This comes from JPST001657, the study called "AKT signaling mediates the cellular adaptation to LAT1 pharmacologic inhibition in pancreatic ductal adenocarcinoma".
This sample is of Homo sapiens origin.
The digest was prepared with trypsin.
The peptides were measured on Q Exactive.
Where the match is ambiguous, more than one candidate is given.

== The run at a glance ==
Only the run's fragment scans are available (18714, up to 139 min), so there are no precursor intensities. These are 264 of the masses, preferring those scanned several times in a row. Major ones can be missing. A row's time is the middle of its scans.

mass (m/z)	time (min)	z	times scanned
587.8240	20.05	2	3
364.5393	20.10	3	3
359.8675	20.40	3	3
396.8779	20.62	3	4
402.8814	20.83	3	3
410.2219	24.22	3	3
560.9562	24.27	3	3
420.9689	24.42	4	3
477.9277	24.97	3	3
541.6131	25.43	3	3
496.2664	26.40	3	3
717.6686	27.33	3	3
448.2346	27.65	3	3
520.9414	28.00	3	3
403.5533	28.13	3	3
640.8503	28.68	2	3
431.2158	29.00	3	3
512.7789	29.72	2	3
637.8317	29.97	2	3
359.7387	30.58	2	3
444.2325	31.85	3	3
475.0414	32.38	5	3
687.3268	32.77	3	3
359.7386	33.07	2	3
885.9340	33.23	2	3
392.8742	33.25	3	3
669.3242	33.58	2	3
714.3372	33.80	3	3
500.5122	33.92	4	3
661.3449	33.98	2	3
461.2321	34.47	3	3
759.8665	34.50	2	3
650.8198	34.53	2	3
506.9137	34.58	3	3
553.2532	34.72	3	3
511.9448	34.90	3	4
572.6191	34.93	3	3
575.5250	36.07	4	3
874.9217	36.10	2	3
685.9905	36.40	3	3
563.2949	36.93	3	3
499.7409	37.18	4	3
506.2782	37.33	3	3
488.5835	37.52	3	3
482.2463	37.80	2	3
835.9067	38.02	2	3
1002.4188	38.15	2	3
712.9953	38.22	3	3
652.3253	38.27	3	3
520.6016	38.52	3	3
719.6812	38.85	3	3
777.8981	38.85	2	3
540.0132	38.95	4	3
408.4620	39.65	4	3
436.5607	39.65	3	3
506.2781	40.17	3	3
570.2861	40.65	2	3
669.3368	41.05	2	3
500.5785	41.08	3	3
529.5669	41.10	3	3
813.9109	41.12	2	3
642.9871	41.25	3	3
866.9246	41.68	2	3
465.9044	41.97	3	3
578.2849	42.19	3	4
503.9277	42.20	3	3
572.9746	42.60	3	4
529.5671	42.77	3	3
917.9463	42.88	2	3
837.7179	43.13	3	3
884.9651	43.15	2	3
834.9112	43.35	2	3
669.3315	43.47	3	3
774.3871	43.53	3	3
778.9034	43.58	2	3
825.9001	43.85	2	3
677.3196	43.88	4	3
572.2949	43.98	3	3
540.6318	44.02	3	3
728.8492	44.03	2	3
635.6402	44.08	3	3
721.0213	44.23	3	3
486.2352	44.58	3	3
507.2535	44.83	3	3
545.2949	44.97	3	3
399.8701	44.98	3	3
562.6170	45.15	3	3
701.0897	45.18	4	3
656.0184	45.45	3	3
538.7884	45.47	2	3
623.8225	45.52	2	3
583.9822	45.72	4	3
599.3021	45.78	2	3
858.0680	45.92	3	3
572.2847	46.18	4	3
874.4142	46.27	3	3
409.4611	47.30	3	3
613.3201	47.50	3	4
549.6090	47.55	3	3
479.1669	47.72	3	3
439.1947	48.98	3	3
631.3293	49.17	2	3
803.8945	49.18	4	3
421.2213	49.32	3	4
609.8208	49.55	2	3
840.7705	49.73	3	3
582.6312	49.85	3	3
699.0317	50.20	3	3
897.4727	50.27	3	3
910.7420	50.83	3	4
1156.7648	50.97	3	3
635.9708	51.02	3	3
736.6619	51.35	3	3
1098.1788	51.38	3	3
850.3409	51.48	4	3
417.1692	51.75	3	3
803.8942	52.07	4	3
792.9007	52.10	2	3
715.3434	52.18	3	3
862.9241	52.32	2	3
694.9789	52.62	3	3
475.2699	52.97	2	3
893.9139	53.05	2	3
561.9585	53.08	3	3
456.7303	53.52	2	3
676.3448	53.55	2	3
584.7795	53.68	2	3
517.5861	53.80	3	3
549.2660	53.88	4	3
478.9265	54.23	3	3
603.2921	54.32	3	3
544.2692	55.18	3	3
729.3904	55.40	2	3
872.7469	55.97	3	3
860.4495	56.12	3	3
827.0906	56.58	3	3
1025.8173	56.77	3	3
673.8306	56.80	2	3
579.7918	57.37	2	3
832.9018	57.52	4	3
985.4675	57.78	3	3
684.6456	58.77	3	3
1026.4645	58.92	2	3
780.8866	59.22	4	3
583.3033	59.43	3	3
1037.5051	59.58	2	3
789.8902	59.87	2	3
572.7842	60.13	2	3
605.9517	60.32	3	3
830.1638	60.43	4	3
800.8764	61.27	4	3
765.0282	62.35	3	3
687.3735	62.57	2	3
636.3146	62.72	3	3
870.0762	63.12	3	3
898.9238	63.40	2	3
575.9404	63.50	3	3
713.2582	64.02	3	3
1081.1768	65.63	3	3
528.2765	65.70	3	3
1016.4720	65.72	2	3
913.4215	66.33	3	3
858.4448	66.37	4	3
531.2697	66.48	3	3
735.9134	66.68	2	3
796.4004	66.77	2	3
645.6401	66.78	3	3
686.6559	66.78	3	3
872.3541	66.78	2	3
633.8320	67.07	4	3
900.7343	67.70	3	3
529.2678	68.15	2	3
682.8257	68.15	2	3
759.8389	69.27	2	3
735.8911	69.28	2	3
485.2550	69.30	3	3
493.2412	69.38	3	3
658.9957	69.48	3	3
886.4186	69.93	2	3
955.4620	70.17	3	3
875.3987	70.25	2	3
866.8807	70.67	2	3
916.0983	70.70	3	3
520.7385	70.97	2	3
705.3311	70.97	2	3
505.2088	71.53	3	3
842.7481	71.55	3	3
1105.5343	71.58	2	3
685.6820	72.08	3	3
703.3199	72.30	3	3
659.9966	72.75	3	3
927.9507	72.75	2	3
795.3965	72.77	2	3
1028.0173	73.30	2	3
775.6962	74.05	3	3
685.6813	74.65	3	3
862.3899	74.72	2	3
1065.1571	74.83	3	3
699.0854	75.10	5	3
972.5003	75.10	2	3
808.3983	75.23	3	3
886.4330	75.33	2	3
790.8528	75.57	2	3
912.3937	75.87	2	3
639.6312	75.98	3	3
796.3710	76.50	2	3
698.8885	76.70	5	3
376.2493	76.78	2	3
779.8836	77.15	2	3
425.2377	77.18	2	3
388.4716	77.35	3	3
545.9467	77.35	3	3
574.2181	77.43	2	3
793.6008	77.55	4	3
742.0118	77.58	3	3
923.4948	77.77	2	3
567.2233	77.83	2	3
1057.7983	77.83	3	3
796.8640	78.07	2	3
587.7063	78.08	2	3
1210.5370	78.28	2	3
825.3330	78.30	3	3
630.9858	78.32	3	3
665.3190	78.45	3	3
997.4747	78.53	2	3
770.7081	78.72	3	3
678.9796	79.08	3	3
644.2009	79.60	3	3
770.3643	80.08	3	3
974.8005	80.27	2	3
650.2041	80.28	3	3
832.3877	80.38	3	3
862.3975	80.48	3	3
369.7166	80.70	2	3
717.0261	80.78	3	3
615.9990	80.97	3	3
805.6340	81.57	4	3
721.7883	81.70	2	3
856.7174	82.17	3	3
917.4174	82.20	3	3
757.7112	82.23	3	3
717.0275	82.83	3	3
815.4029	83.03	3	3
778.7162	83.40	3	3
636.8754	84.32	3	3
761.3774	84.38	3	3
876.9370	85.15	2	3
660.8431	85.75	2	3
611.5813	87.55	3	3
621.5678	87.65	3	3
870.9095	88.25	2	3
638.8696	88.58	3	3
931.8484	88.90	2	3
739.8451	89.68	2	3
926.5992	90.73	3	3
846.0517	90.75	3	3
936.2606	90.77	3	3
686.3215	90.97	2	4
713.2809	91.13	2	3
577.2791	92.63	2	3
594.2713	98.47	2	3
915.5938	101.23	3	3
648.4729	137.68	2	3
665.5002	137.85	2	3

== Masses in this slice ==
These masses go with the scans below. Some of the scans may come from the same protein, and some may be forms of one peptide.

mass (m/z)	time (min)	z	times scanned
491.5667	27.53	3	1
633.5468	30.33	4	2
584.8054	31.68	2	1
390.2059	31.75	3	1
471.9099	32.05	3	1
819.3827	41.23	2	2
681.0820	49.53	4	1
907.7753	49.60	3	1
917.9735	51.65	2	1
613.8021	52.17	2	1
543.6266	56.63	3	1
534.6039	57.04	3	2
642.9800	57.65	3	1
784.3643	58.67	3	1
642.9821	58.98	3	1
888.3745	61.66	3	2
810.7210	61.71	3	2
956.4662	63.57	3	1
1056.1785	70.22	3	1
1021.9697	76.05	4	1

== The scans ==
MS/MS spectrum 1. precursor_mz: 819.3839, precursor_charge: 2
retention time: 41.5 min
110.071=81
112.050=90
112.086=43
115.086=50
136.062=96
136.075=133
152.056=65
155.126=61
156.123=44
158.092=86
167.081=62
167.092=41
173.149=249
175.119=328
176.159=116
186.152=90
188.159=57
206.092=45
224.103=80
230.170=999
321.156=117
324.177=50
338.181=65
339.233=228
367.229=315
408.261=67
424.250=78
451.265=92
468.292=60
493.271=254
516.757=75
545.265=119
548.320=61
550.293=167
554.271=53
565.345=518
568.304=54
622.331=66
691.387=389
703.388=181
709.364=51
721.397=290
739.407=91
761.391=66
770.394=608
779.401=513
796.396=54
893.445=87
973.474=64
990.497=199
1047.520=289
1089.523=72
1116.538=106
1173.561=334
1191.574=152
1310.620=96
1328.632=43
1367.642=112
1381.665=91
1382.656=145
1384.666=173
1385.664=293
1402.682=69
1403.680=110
Assignments: 175.12: y1, 338.18: y2, 451.27: y3, 622.33: y6, 709.36: y7, 796.40: y8, 893.45: y9, 990.50: y10, 1047.52: y11, 367.23: b1, 424.25: b2, 158.09: y1-NH3, 321.16: y2-NH3, 973.47: y10-NH3, 1116.54: y12-H3PO4, 1173.56: y13-H3PO4, 493.27: b3-H3PO4, 550.29: b4-H3PO4, 516.76: b10-H3PO4++, 1089.52: b11-H3PO4, 545.27: b11-H3PO4++, 339.23: a1, 770.39: p-H3PO4++, 110.07: immonium H, 112.09: immonium R-NH3, 136.08: immonium Y, 230.17: cleaved tag
Candidate: (tmt)-HGS(ph)GPPSSGGGLYR [secure, 99%]
From: Chromobox protein homolog 8 (CBX8, Q9HC52)

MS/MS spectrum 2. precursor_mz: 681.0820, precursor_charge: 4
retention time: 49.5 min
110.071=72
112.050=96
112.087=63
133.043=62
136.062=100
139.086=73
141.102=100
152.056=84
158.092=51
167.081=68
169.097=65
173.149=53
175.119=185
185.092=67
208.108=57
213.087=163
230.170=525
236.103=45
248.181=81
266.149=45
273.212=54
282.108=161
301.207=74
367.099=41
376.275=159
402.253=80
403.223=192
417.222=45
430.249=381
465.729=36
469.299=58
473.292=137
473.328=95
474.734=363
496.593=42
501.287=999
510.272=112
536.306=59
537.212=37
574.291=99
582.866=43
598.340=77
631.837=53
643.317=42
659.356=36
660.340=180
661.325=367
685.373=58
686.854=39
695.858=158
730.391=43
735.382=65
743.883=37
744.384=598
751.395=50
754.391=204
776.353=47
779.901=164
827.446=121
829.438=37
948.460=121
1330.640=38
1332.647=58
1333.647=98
Assignments: 175.12: y1, 574.29: y6, 661.33: y7, 776.35: y8, 660.34: y11++, 695.86: y12++, 744.38: y13++, 496.59: y13+++, 779.90: y14++, 829.44: y15++, 301.21: b1, 430.25: b2, 501.29: b3, 598.34: b4, 685.37: b5, 158.09: y1-NH3, 643.32: y7-H2O, 686.85: y12-H2O++, 735.38: y13-H2O++, 754.39: b6-H3PO4, 273.21: a1, 402.25: a2, 473.29: a3, 141.10: internal-AP-CO, 167.08: internal-PS-H2O, 169.10: internal-AP, 185.09: internal-PS, 213.09: internal-PD, 659.36: internal-GK(tmt)ED, 827.45: internal-PAGK(tmt)ED, 112.09: immonium R-NH3, 230.17: cleaved tag
Candidate: (tmt)-AEAPSS(ph)PDVAPAGK(tmt)EDSPSASGR [secure, 98%]
From: PHD and RING finger domain-containing protein 1 (PHRF1, Q9P1Y6)

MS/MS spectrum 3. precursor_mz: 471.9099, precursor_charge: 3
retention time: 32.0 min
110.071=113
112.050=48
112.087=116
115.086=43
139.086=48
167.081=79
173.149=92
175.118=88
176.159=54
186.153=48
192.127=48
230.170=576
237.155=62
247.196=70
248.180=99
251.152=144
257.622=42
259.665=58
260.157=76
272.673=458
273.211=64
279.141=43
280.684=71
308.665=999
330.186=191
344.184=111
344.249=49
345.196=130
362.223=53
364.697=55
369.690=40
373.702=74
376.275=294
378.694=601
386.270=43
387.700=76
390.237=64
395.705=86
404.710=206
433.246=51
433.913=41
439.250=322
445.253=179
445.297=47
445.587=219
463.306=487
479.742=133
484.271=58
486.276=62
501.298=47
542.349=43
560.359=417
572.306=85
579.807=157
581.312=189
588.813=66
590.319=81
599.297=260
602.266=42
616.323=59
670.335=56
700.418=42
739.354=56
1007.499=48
Assignments: 376.28: y1, 463.31: y2, 560.36: y3, 280.68: y3++, 345.20: b1, 501.30: b2, 251.15: b2++, 616.32: b3, 308.67: b3++, 344.18: b4++, 445.30: y2-H2O, 542.35: y3-H2O, 700.42: y5-H3PO4, 486.28: y7-H3PO4++, 484.27: b2-NH3, 599.30: b3-NH3, 670.34: b4-NH3, 378.69: b5-H3PO4++, 439.25: p-H3PO4+++, 112.09: immonium R-NH3, 230.17: cleaved tag
Candidate: (tmt)-DRDAS(ph)PSK(tmt) [secure, 99%]
From: Probable ATP-dependent RNA helicase DDX23 (DDX23, Q9BUQ8)

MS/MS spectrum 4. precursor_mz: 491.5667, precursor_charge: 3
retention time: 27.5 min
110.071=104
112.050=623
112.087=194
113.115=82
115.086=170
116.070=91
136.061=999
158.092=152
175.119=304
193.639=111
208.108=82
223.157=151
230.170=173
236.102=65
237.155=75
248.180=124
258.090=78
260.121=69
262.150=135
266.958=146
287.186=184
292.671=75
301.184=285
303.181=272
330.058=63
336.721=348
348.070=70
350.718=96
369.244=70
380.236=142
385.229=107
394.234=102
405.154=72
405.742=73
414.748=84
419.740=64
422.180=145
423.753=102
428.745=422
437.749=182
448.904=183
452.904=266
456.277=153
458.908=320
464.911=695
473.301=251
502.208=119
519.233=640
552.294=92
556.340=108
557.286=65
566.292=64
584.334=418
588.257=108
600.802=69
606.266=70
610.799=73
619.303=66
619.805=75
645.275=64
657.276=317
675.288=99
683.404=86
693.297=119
Assignments: 175.12: y1, 262.15: y2, 422.18: y3, 519.23: y4, 260.12: y4++, 193.64: b1++, 473.30: b2, 237.16: b2++, 301.18: b3++, 350.72: b4++, 394.23: b5++, 158.09: y1-NH3, 405.15: y3-NH3, 502.21: y4-NH3, 588.26: y5-H3PO4, 675.29: y6-H3PO4, 456.28: b2-NH3, 584.33: b3-NH3, 292.67: b3-NH3++, 683.40: b4-NH3, 385.23: b5-H2O++, 428.75: b6-H3PO4++, 557.29: b8-H3PO4++, 600.80: b9-H3PO4++, 458.91: p-H3PO4+++, 112.09: immonium R-NH3, 230.17: cleaved tag
Candidate: (tmt)-RSQVSS(ph)PC(cam)SR [uncertain, 55%]; alternatively (tmt)-RSQVS(ph)SPC(cam)SR [uncertain, 45%]
Too few site-determining ions to place the modification firmly.
From: Adenine DNA glycosylase (MUTYH, Q9UIF7)

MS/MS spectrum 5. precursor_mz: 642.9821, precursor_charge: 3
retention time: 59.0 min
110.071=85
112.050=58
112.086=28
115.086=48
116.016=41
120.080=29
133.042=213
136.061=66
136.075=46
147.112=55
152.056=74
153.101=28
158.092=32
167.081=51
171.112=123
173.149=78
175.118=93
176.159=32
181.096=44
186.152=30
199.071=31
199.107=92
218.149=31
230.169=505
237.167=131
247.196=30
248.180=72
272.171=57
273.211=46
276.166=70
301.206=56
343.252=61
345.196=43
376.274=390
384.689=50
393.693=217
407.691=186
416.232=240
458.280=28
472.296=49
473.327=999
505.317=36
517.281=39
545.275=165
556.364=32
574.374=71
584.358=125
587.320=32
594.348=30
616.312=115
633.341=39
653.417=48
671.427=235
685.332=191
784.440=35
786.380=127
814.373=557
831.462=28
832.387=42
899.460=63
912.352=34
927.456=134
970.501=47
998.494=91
Assignments: 376.27: y1, 473.33: y2, 237.17: y2++, 574.37: y3, 671.43: y4, 831.46: y5, 301.21: b1, 416.23: b2, 545.28: b3, 616.31: b4, 912.35: b6, 556.36: y3-H2O, 653.42: y4-H2O, 685.33: b5-H3PO4, 814.37: b6-H3PO4, 927.46: b7-H3PO4, 998.49: b8-H3PO4, 273.21: a1, 517.28: a3, 171.11: internal-PT-CO, 181.10: internal-PT-H2O, 199.11: internal-PT, 133.04: immonium C(cam), 230.17: cleaved tag
Candidate: (tmt)-ADEAS(ph)ELAC(cam)PTPK(tmt) [secure, 99%]
From: Fatty acid synthase (FASN, P49327)

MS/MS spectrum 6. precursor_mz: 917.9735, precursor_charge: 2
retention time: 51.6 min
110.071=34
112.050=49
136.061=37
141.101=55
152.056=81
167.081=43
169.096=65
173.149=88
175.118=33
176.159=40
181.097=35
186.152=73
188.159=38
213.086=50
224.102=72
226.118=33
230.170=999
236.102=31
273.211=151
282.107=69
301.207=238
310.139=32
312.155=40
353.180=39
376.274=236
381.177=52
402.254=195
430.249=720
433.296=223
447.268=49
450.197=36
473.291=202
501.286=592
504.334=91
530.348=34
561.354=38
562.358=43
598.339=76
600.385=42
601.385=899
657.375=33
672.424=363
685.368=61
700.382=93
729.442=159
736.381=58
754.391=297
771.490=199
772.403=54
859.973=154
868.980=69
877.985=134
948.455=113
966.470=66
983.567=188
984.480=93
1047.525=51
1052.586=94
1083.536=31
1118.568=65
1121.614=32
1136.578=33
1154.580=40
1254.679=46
Relative to scan 2, the neutral mass is about 886.37 Da lighter. Recurring here: scan 2's b1, b2, b3, b4 and b5.
Assignments: 376.27: y1, 433.30: y2, 504.33: y3, 601.39: y4, 672.42: y5, 771.49: y6, 983.57: y8, 301.21: b1, 430.25: b2, 501.29: b3, 598.34: b4, 685.37: b5, 1052.59: y9-H3PO4, 754.39: b6-H3PO4, 966.47: b8-H3PO4, 1136.58: b10-H3PO4, 273.21: a1, 402.25: a2, 473.29: a3, 657.38: a5, 868.98: p-H3PO4++, 141.10: internal-AP-CO, 169.10: internal-AP, 213.09: internal-PD, 226.12: internal-PAG, 312.16: internal-PDV, 230.17: cleaved tag
Candidate: (tmt)-AEAPSS(ph)PDVAPAGK(tmt) [secure, 98%]
From: PHD and RING finger domain-containing protein 1 (PHRF1, Q9P1Y6)

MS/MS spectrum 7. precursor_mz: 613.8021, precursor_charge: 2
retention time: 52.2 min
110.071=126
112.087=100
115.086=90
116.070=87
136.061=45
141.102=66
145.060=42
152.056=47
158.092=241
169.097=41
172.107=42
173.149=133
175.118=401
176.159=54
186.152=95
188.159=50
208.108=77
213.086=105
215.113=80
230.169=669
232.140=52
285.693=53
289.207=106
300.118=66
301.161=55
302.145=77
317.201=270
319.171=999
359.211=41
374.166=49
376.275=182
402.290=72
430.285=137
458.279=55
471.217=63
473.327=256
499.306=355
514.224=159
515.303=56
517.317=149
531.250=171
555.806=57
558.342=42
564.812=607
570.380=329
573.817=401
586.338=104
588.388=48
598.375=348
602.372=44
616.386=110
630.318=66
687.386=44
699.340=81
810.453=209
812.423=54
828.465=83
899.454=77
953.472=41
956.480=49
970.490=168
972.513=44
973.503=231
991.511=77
Assignments: 175.12: y1, 232.14: y2, 319.17: y3, 531.25: y5, 630.32: y6, 317.20: b1, 430.29: b2, 158.09: y1-NH3, 215.11: y2-NH3, 301.16: y3-H2O, 302.15: y3-NH3, 514.22: y5-NH3, 699.34: y7-H3PO4, 812.42: y8-H3PO4, 499.31: b3-H3PO4, 598.38: b4-H3PO4, 810.45: b6-H3PO4, 289.21: a1, 402.29: a2, 564.81: p-H3PO4++, 145.06: internal-SG, 213.09: internal-PD, 300.12: internal-PDS, 112.09: immonium R-NH3, 230.17: cleaved tag
Candidate: (tmt)-SLS(ph)VPDSGR [secure, 99%]
From: GRB10-interacting GYF protein 1 (GIGYF1, O75420)

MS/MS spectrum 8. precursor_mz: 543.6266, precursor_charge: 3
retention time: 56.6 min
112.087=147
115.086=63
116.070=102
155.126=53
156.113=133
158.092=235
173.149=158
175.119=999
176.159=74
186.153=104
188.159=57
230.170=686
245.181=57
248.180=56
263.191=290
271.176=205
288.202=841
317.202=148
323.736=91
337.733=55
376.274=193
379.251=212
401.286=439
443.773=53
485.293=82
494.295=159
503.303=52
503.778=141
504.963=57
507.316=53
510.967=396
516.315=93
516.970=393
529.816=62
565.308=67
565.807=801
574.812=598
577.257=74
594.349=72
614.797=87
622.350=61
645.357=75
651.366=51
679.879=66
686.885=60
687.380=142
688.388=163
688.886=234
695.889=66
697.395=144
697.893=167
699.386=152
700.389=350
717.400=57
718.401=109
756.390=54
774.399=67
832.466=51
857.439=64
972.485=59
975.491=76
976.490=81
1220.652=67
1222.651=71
Assignments: 175.12: y1, 288.20: y2, 401.29: y3, 516.32: y4, 645.36: y5, 774.40: y6, 317.20: b1, 337.73: b2++, 614.80: b6++, 158.09: y1-NH3, 271.18: y2-NH3, 756.39: y6-H2O, 857.44: y7-H3PO4, 379.25: b3-H3PO4++, 443.77: b4-H3PO4++, 565.81: b6-H3PO4++, 622.35: b7-H3PO4++, 510.97: p-H3PO4+++, 112.09: immonium R-NH3, 230.17: cleaved tag
Candidate: (tmt)-SK(tmt)T(ph)EEDILR [secure, 99%]
From: AP-1 complex-associated regulatory protein (AP1AR, Q63HQ0)

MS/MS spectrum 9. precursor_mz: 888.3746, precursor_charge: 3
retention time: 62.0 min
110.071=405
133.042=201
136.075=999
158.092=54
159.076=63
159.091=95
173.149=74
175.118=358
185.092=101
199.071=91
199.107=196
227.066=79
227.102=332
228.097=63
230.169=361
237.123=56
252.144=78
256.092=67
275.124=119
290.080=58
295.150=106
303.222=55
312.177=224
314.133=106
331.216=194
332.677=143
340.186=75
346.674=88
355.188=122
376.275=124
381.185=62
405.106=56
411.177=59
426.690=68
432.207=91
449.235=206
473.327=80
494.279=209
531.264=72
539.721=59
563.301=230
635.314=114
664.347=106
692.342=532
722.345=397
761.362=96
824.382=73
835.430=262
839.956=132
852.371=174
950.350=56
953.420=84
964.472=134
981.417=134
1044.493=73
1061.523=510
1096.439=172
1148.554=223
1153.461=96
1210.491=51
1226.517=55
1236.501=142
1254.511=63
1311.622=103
Assignments: 175.12: y1, 312.18: y2, 449.24: y3, 635.31: y4, 722.35: y5, 835.43: y6, 964.47: y7, 1061.52: y8, 531.26: y8++, 1148.55: y9, 1311.62: y10, 331.22: b1, 494.28: b2, 950.35: b5, 158.09: y1-NH3, 295.15: y2-NH3, 432.21: y3-NH3, 1044.49: y8-NH3, 563.30: b3-H3PO4, 692.34: b4-H3PO4, 852.37: b5-H3PO4, 981.42: b6-H3PO4, 1096.44: b7-H3PO4, 1153.46: b8-H3PO4, 1254.51: b9-H3PO4, 303.22: a1, 159.08: internal-GT, 185.09: internal-SP, 199.11: internal-PE-CO, 227.10: internal-PE, 275.12: internal-HH, 290.08: internal-EC(cam), 314.13: internal-SPE, 340.19: internal-PEI, 405.11: internal-C(cam)ED, 411.18: internal-SWH, 110.07: immonium H, 133.04: immonium C(cam), 136.08: immonium Y, 159.09: immonium W, 230.17: cleaved tag
Candidate: (tmt)-TYS(ph)EC(cam)EDGTYSPEISWHHR [secure, 99%]
From: Phosphatidylserine synthase 1 (PTDSS1, P48651)

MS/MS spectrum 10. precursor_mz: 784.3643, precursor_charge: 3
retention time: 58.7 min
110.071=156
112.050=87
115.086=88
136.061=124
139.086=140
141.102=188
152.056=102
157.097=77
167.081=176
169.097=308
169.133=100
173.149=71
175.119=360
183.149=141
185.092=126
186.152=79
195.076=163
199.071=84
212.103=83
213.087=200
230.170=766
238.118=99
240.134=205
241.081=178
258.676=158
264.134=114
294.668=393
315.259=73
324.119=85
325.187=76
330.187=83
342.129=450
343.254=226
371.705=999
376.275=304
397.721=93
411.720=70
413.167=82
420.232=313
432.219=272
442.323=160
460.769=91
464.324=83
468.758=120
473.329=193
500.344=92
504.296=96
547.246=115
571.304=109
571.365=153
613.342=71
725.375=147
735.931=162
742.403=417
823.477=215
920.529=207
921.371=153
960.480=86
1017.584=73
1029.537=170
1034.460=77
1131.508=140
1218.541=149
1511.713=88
Assignments: 175.12: y1, 432.22: y3, 547.25: y4, 921.37: y7, 1034.46: y8, 1131.51: y9, 1218.54: y10, 1511.71: y13, 294.67: b3++, 330.19: b4++, 571.30: b3-NH3, 742.40: b5-H3PO4, 371.71: b5-H3PO4++, 420.23: b6-H3PO4++, 468.76: b7-H3PO4++, 325.19: internal-PIN, 230.17: cleaved tag
Candidate: (tmt)-SRDAT(ph)PPVSPINMEDQER [probable, 90%]
From: Transcription factor JunB (JUNB, P17275)

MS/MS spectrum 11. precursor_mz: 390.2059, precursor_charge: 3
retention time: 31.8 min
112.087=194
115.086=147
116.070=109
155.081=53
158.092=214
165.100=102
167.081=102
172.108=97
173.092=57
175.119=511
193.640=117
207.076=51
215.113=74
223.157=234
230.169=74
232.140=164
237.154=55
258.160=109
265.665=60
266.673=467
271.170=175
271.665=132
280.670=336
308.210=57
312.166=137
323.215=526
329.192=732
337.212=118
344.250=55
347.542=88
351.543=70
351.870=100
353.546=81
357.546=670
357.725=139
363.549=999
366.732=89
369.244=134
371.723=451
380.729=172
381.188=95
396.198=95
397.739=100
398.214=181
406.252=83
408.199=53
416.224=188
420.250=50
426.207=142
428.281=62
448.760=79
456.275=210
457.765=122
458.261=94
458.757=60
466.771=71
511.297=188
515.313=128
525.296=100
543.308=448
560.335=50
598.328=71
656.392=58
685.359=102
Assignments: 175.12: y1, 232.14: y2, 329.19: y3, 165.10: y3++, 193.64: b1++, 237.15: b2++, 560.34: b3, 280.67: b3++, 337.21: b4++, 158.09: y1-NH3, 215.11: y2-NH3, 312.17: y3-NH3, 398.21: y4-H3PO4, 511.30: y5-H3PO4, 598.33: y6-H3PO4, 685.36: y7-H3PO4, 456.28: b2-NH3, 543.31: b3-NH3, 271.67: b3-H2O++, 656.39: b4-NH3, 371.72: b5-H3PO4++, 420.25: b6-H3PO4++, 448.76: b7-H3PO4++, 357.55: p-H3PO4+++, 155.08: internal-PG, 112.09: immonium R-NH3, 230.17: cleaved tag
Candidate: (tmt)-RSSLS(ph)PGR [favoured, 70%]; alternatively (tmt)-SRSLS(ph)PGR [outside chance, 30%]
The fragments do not clearly separate these candidates.
From: Probable ATP-dependent RNA helicase DDX23 (DDX23, Q9BUQ8), if the peptide is right

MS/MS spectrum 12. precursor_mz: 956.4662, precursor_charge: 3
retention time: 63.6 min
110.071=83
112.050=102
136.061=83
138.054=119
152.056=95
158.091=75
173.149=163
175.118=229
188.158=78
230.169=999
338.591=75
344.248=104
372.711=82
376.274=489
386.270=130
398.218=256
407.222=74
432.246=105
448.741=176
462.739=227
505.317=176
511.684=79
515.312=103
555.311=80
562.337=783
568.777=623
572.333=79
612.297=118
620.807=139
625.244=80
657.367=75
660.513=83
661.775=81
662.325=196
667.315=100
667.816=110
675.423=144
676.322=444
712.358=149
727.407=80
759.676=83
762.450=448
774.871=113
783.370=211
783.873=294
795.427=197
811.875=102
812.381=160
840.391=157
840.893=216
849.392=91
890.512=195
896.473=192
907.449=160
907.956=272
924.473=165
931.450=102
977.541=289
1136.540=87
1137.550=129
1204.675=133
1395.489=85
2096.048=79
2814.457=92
Assignments: 376.27: y1, 505.32: y2, 562.34: y3, 675.42: y4, 762.45: y5, 890.51: y7, 977.54: y8, 1204.68: y11, 386.27: b1, 515.31: b2, 572.33: b3, 555.31: b3-NH3, 795.43: b6-H3PO4, 398.22: b6-H3PO4++, 924.47: b7-H3PO4, 462.74: b7-H3PO4++, 1136.54: b9-H3PO4, 568.78: b9-H3PO4++, 612.30: b10-H3PO4++, 676.32: b11-H3PO4++, 783.37: b13-H3PO4++, 811.88: b14-H3PO4++, 840.39: b15-H3PO4++, 230.17: cleaved tag, 783.87: b13-H3PO4++ isotope, 812.38: b14-H3PO4++ isotope, 840.89: b15-H3PO4++ isotope
Candidate: (tmt)-REGPGS(ph)EPDSQVDGGLSGASLGEK(tmt) [secure, 99%]
From: Protein PRRC2B (PRRC2B, Q5JSZ5)

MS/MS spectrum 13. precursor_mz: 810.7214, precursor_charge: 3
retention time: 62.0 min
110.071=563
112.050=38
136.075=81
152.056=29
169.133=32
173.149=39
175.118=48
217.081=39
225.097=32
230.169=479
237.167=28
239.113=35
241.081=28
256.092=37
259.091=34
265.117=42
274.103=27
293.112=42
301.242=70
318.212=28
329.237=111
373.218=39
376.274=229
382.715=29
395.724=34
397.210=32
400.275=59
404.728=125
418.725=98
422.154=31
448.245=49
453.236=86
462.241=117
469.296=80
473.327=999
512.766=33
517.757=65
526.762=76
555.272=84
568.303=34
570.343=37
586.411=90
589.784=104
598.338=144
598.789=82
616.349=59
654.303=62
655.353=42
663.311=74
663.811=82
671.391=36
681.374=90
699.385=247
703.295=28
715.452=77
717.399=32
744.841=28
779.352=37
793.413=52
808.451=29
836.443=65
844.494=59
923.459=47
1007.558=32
Assignments: 376.27: y1, 473.33: y2, 237.17: y2++, 586.41: y3, 715.45: y4, 844.49: y5, 1007.56: y6, 329.24: b1, 400.28: b2, 469.30: b3-H3PO4, 598.34: b4-H3PO4, 699.39: b5-H3PO4, 779.35: b5-H2O, 836.44: b6-H3PO4, 418.73: b6-H3PO4++, 462.24: b7-H3PO4++, 526.76: b8-H3PO4++, 555.27: b9-H3PO4++, 598.79: b10-H3PO4++, 663.31: b11-H3PO4++, 703.30: b11-H2O++, 744.84: b12-H3PO4++, 301.24: a1, 217.08: internal-SE, 225.10: internal-HS, 239.11: internal-TH, 241.08: internal-EE-H2O, 256.09: internal-SEG-H2O, 259.09: internal-EE, 265.12: internal-EY-CO, 274.10: internal-SEG, 293.11: internal-EY, 422.15: internal-EYE, 110.07: immonium H, 136.08: immonium Y, 230.17: cleaved tag, 663.81: b11-H3PO4++ isotope
Candidate: (tmt)-VAS(ph)ETHSEGSEYEELPK(tmt) [favoured, 75%]; alternatively (tmt)-VASET(ph)HSEGSEYEELPK(tmt) [outside chance, 20%]
Too few site-determining ions to place the modification firmly.
From: Protein PRRC2B (PRRC2B, Q5JSZ5)

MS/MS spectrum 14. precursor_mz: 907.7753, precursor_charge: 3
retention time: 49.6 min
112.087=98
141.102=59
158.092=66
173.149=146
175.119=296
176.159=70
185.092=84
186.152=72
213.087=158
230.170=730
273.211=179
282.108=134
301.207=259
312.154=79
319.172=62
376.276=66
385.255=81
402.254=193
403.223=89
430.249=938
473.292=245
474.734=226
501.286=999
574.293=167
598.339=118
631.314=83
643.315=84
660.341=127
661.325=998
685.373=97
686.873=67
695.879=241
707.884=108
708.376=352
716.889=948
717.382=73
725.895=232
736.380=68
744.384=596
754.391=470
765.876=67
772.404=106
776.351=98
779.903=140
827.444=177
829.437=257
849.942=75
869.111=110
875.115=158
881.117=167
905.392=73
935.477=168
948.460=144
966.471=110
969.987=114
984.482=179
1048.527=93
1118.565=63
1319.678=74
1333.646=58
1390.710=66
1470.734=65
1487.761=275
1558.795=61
Same neutral mass as scan 2, in a different charge state and at about the same time. Shared peaks include that scan's y1, y6, y7, y8, y11++, y13++, y14++ and y15++.
Assignments: 175.12: y1, 319.17: y3, 574.29: y6, 661.33: y7, 776.35: y8, 905.39: y9, 1319.68: y11, 660.34: y11++, 1390.71: y12, 1487.76: y13, 744.38: y13++, 1558.80: y14, 779.90: y14++, 829.44: y15++, 935.48: y17++, 301.21: b1, 430.25: b2, 501.29: b3, 598.34: b4, 685.37: b5, 158.09: y1-NH3, 643.32: y7-H2O, 1470.73: y13-NH3, 969.99: y18-H3PO4++, 754.39: b6-H3PO4, 966.47: b8-H3PO4, 273.21: a1, 402.25: a2, 473.29: a3, 875.12: p-H3PO4+++, 185.09: internal-PS, 213.09: internal-PD, 312.15: internal-PDV, 827.44: internal-PAGK(tmt)ED, 112.09: immonium R-NH3, 230.17: cleaved tag
Candidate: (tmt)-AEAPSS(ph)PDVAPAGK(tmt)EDSPSASGR [secure, 99%]
From: PHD and RING finger domain-containing protein 1 (PHRF1, Q9P1Y6)

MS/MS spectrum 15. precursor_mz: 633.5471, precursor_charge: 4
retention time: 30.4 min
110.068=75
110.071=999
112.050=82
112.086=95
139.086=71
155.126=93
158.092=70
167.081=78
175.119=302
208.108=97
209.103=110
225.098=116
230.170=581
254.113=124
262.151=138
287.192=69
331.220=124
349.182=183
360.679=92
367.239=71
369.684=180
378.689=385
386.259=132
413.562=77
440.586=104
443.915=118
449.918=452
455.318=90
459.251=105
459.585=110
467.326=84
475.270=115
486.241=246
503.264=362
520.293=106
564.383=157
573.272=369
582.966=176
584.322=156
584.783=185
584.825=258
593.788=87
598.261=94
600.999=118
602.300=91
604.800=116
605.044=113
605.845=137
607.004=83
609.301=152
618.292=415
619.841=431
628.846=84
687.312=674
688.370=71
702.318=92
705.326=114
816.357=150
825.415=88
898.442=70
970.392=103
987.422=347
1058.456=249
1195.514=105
Assignments: 175.12: y1, 262.15: y2, 349.18: y3, 486.24: y4, 573.27: y5, 702.32: y6, 816.36: y7, 987.42: y9, 1058.46: y10, 1195.51: y11, 598.26: y11++, 825.42: y13++, 582.97: y14+++, 287.19: b1, 503.26: b3, 618.29: b4, 158.09: y1-NH3, 970.39: y9-NH3, 687.31: b5-H3PO4, 619.84: b8-H3PO4++, 688.37: b9-H3PO4++, 475.27: a3, 209.10: internal-HA, 225.10: internal-SH, 455.32: internal-PK(tmt), 110.07: immonium H, 112.09: immonium R-NH3, 230.17: cleaved tag
Candidate: (tmt)-GSEDS(ph)PPK(tmt)HAGNNESHSSR [secure, 99%]
From: Phosphatidylserine synthase 1 (PTDSS1, P48651)

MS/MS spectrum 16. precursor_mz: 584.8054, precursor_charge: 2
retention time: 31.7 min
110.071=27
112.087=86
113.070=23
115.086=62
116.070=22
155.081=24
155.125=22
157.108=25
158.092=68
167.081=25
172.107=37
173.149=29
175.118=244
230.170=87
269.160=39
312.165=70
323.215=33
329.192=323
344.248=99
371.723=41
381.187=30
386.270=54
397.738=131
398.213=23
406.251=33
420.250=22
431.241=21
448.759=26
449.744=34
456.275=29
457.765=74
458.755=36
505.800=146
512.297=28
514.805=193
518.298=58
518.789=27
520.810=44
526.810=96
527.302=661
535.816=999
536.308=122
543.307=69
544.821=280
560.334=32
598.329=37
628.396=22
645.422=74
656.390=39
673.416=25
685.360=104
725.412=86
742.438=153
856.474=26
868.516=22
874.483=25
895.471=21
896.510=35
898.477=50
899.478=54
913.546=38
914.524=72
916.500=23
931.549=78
Assignments: 175.12: y1, 329.19: y3, 386.27: b1, 560.33: b3, 673.42: b4, 157.11: y1-H2O, 158.09: y1-NH3, 312.17: y3-NH3, 398.21: y4-H3PO4, 598.33: y6-H3PO4, 685.36: y7-H3PO4, 456.28: b2-NH3, 543.31: b3-NH3, 656.39: b4-NH3, 742.44: b5-H3PO4, 371.72: b5-H3PO4++, 420.25: b6-H3PO4++, 896.51: b7-H3PO4, 448.76: b7-H3PO4++, 645.42: a4, 535.82: p-H3PO4++, 155.08: internal-PG, 112.09: immonium R-NH3, 230.17: cleaved tag
Candidate: (tmt)-RSSLS(ph)PGR [probable, 95%]
From: Probable ATP-dependent RNA helicase DDX23 (DDX23, Q9BUQ8)

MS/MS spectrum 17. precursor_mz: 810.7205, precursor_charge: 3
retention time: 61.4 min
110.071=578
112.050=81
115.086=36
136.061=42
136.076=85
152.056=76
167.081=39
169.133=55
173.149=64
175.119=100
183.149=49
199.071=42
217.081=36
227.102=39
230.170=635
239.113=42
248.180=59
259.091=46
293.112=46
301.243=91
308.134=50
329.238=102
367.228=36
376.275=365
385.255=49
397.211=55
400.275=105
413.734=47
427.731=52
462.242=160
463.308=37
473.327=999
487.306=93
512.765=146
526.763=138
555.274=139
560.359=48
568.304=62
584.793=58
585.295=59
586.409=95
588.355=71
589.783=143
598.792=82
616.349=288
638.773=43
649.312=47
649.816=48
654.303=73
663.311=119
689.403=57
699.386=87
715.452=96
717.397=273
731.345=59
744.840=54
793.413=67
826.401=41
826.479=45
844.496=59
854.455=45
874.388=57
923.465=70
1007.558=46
Assignments: 376.28: y1, 473.33: y2, 586.41: y3, 715.45: y4, 844.50: y5, 1007.56: y6, 329.24: b1, 400.28: b2, 487.31: b3, 616.35: b4, 717.40: b5, 854.46: b6, 427.73: b6++, 826.48: y5-H2O, 699.39: b5-H2O, 462.24: b7-H3PO4++, 526.76: b8-H3PO4++, 555.27: b9-H3PO4++, 598.79: b10-H3PO4++, 638.77: b10-H2O++, 663.31: b11-H3PO4++, 744.84: b12-H3PO4++, 301.24: a1, 588.36: a4, 689.40: a5, 199.07: internal-SE-H2O, 217.08: internal-SE, 239.11: internal-TH, 259.09: internal-EE, 293.11: internal-EY, 110.07: immonium H, 136.08: immonium Y, 230.17: cleaved tag
Candidate: (tmt)-VASETHS(ph)EGSEYEELPK(tmt) [secure, 99%]
From: Protein PRRC2B (PRRC2B, Q5JSZ5)

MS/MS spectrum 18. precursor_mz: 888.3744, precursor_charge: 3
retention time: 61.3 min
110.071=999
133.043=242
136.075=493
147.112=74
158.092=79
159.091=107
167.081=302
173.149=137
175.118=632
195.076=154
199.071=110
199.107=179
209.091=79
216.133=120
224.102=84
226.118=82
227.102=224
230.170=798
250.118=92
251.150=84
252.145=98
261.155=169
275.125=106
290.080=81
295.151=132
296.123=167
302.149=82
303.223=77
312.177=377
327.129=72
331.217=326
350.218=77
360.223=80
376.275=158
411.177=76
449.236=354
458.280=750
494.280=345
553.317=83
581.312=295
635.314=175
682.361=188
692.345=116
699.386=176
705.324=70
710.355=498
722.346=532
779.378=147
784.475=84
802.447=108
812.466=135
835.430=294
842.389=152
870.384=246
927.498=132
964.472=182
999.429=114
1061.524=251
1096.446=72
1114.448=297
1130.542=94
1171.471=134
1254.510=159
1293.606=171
Same precursor as scan 9. A modification may sit on another residue here, which would move the fragments between the two sites. The peaks in common include scan 9's y1, y2, y3, y4, y5, y6, y7 and y8.
Assignments: 175.12: y1, 312.18: y2, 449.24: y3, 635.31: y4, 722.35: y5, 835.43: y6, 964.47: y7, 1061.52: y8, 331.22: b1, 494.28: b2, 581.31: b3, 710.36: b4, 870.38: b5, 999.43: b6, 1114.45: b7, 1171.47: b8, 158.09: y1-NH3, 295.15: y2-NH3, 705.32: y5-NH3, 1130.54: y9-H3PO4, 1293.61: y10-H3PO4, 692.35: b4-H2O, 1096.45: b7-H2O, 1254.51: b9-H2O, 303.22: a1, 553.32: a3, 682.36: a4, 842.39: a5, 199.11: internal-PE-CO, 209.09: internal-PE-H2O, 227.10: internal-PE, 275.13: internal-HH, 290.08: internal-EC(cam), 411.18: internal-SWH, 110.07: immonium H, 133.04: immonium C(cam), 136.08: immonium Y, 159.09: immonium W, 230.17: cleaved tag
Candidate: (tmt)-TYSEC(cam)EDGTYS(ph)PEISWHHR [secure, 98%]
From: Phosphatidylserine synthase 1 (PTDSS1, P48651)

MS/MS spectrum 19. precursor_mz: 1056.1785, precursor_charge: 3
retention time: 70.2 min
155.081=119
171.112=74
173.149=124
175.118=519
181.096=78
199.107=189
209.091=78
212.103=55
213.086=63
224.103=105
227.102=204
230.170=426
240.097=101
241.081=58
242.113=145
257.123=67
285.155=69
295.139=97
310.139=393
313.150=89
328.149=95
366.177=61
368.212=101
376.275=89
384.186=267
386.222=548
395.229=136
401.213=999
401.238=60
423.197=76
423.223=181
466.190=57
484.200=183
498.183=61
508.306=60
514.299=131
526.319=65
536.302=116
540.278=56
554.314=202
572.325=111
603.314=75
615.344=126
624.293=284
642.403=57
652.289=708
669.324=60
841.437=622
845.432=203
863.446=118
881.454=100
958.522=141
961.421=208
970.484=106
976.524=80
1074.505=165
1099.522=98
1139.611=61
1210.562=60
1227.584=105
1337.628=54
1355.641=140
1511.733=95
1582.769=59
Assignments: 175.12: y1, 401.21: y3, 514.30: y4, 615.34: y5, 841.44: y7, 970.48: y8, 1099.52: y9, 1227.58: y10, 1355.64: y11, 1511.73: y13, 1582.77: y14, 484.20: b2, 652.29: b4, 961.42: b7, 1074.51: b8, 384.19: y3-NH3, 1210.56: y10-NH3, 1337.63: y11-H2O, 669.32: y11-H2O++, 386.22: b2-H3PO4, 466.19: b2-H2O, 554.31: b4-H3PO4, 863.45: b7-H3PO4, 976.52: b8-H3PO4, 624.29: a4, 155.08: internal-PG, 171.11: internal-PT-CO, 181.10: internal-PT-H2O, 199.11: internal-PT, 209.09: internal-EP-H2O, 213.09: internal-PD, 224.10: internal-PGS-H2O, 227.10: internal-EP, 242.11: internal-PGS, 257.12: internal-QQ, 285.16: internal-GVQ, 310.14: internal-PPD, 313.15: internal-PGSA, 328.15: internal-PET, 423.22: internal-PPDL, 230.17: cleaved tag
Candidate: (tmt)-SS(ph)PAPPDLPTPGSAAGVQQEEPETIPER [probable, 85%]; alternatively (tmt)-S(ph)SPAPPDLPTPGSAAGVQQEEPETIPER [outside chance, 15%]
Too few site-determining ions to place the modification firmly.
From: Zinc finger and SCAN domain-containing protein 18 (ZSCAN18, Q8TBC5)

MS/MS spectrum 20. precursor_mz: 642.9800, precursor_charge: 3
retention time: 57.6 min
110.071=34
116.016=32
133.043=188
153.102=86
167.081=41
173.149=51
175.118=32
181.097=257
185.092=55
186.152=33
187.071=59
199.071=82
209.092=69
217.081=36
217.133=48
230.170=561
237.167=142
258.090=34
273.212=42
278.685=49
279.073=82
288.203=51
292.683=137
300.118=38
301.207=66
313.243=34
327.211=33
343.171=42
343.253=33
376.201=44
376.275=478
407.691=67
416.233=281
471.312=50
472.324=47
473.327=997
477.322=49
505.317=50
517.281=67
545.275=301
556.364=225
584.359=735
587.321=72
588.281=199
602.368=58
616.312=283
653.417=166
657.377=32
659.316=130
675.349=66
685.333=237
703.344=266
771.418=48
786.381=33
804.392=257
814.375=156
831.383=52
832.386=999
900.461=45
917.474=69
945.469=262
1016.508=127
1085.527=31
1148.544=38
The same precursor as scan 5. A modification may sit on another residue here, which would move the fragments between the two sites. Recurring here: that scan's b1, b2, b3, b4, y1, y2 and y2++.
Assignments: 376.28: y1, 473.33: y2, 237.17: y2++, 376.20: y4++, 301.21: b1, 416.23: b2, 545.28: b3, 616.31: b4, 703.34: b5, 832.39: b6, 945.47: b7, 1016.51: b8, 556.36: y3-H3PO4, 278.69: y3-H3PO4++, 653.42: y4-H3PO4, 327.21: y4-H3PO4++, 685.33: b5-H2O, 814.38: b6-H2O, 273.21: a1, 517.28: a3, 675.35: a5, 804.39: a6, 917.47: a7, 199.07: internal-SE-H2O, 217.08: internal-SE, 258.09: internal-C(cam)P, 279.07: internal-PT(ph), 133.04: immonium C(cam), 230.17: cleaved tag
Candidate: (tmt)-ADEASELAC(cam)PT(ph)PK(tmt) [secure, 99%]
From: Fatty acid synthase (FASN, P49327)

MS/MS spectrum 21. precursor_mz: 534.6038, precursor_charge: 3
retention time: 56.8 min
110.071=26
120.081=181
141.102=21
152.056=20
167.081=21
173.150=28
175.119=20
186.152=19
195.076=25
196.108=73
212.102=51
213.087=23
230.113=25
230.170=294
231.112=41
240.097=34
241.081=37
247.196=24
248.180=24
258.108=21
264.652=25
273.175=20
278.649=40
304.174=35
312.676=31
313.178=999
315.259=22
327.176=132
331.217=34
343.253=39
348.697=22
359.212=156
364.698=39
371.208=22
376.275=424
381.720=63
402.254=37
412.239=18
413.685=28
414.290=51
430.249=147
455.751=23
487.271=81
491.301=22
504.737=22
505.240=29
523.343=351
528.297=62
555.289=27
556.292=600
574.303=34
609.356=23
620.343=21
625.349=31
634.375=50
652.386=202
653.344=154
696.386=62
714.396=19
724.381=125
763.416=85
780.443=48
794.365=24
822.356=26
Assignments: 376.28: y1, 523.34: y2, 652.39: y3, 780.44: y4, 359.21: b1, 430.25: b2, 487.27: b3, 822.36: b6, 634.38: y3-H2O, 763.42: y4-NH3, 381.72: y4-H2O++, 412.24: b2-H2O, 556.29: b4-H3PO4, 653.34: b5-H3PO4, 724.38: b6-H3PO4, 331.22: a1, 402.25: a2, 794.37: a6, 230.11: internal-QE-CO, 240.10: internal-QE-H2O, 258.11: internal-QE, 120.08: immonium F, 230.17: cleaved tag
Candidate: (tmt)-EAGS(ph)PAQEFK(tmt) [secure, 99%]
From: Protein PRRC2B (PRRC2B, Q5JSZ5)

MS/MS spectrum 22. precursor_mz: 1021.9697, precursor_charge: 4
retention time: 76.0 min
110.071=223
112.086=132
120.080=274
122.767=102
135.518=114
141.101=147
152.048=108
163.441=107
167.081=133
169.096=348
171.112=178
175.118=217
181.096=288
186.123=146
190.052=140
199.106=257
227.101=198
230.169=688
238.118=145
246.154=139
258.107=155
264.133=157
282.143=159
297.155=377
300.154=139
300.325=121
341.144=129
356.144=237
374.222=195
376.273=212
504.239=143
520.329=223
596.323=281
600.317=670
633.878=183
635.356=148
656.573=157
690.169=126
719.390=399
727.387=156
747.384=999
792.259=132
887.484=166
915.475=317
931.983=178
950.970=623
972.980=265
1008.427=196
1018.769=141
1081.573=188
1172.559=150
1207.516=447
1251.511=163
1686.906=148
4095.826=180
Assignments: 175.12: y1, 246.15: y2, 504.24: y4, 1008.43: y9, 1207.52: y11, 374.22: b2, 600.32: b4, 747.38: b5, 915.48: b7, 719.39: a5, 887.48: a7, 282.14: internal-PTT-H2O, 297.16: internal-PAQ, 300.15: internal-PTT, 356.14: internal-PEE, 112.09: immonium R-NH3, 120.08: immonium F, 230.17: cleaved tag
Candidate: (tmt)-GSPEFPAQET(ph)PTTFPEEAPTVSPAVAQSNSSEEEAR at M+1 [uncertain, 40%]; alternatively (tmt)-GSPEFPAQETPTTFPEEAPTVS(ph)PAVAQSNSSEEEAR at M+1 [outside chance, 35%]; alternatively (tmt)-GSPEFPAQETPT(ph)TFPEEAPTVSPAVAQSNSSEEEAR at M+1 [outside chance, 5%]; alternatively (tmt)-GSPEFPAQETPTT(ph)FPEEAPTVSPAVAQSNSSEEEAR at M+1 [outside chance, 5%]
Too few site-determining ions to place the modification firmly.
From: Protein PRRC2B (PRRC2B, Q5JSZ5)

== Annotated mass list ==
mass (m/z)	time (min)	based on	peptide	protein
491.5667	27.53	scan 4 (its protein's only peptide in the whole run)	(tmt)-RSQVSS(ph)PC(cam)SR (site uncertain)	MUTYH (rests on one peptide)
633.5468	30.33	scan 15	(tmt)-GSEDS(ph)PPK(tmt)HAGNNESHSSR	PTDSS1
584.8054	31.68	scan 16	(tmt)-RSSLS(ph)PGR	DDX23
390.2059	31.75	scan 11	(tmt)-RSSLS(ph)PGR (uncertain)	DDX23, if the peptide is right
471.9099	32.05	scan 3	(tmt)-DRDAS(ph)PSK(tmt)	DDX23
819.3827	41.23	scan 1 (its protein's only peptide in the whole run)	(tmt)-HGS(ph)GPPSSGGGLYR	CBX8 (rests on one peptide)
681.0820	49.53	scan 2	(tmt)-AEAPSS(ph)PDVAPAGK(tmt)EDSPSASGR	PHRF1
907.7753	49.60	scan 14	(tmt)-AEAPSS(ph)PDVAPAGK(tmt)EDSPSASGR	PHRF1
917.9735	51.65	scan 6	(tmt)-AEAPSS(ph)PDVAPAGK(tmt)	PHRF1
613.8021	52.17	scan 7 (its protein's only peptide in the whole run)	(tmt)-SLS(ph)VPDSGR	GIGYF1 (rests on one peptide)
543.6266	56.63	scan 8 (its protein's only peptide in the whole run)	(tmt)-SK(tmt)T(ph)EEDILR	AP1AR (rests on one peptide)
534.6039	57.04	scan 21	(tmt)-EAGS(ph)PAQEFK(tmt)	PRRC2B
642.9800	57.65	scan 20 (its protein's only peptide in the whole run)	(tmt)-ADEASELAC(cam)PT(ph)PK(tmt)	FASN (rests on one peptide)
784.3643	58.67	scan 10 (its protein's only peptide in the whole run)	(tmt)-SRDAT(ph)PPVSPINMEDQER	JUNB (rests on one peptide)
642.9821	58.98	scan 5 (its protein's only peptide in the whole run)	(tmt)-ADEAS(ph)ELAC(cam)PTPK(tmt)	FASN (rests on one peptide)
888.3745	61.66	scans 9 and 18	(tmt)-TYS(ph)EC(cam)EDGTYSPEISWHHR	PTDSS1
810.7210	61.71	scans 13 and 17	(tmt)-VASETHS(ph)EGSEYEELPK(tmt)	PRRC2B
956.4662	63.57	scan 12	(tmt)-REGPGS(ph)EPDSQVDGGLSGASLGEK(tmt)	PRRC2B
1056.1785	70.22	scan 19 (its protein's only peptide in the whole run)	(tmt)-SS(ph)PAPPDLPTPGSAAGVQQEEPETIPER (site uncertain)	ZSCAN18 (rests on one peptide)
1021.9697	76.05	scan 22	(tmt)-GSPEFPAQET(ph)PTTFPEEAPTVSPAVAQSNSSEEEAR at M+1 (site uncertain)	PRRC2B

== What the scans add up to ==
- Scans 2, 6 and 14: 2 peptides of PHD and RING finger domain-containing protein 1 (PHRF1, Q9P1Y6). These scans cover residues 1355-1377 of its 1649 residues.
- Scans 3 and 16: 2 peptides of Probable ATP-dependent RNA helicase DDX23 (DDX23, Q9BUQ8). These scans cover residues 10-17 and 105-112 of its 820 residues. Scan 11 may belong here too.
- Scans 9, 15 and 18: 2 peptides of Phosphatidylserine synthase 1 (PTDSS1, P48651). These scans cover residues 415-433 and 438-456 of its 473 residues.
- Scans 12, 13, 17, 21 and 22: 4 peptides of Protein PRRC2B (PRRC2B, Q5JSZ5). These scans cover residues 574-619, 1130-1146 and 1390-1413 of its 2229 residues.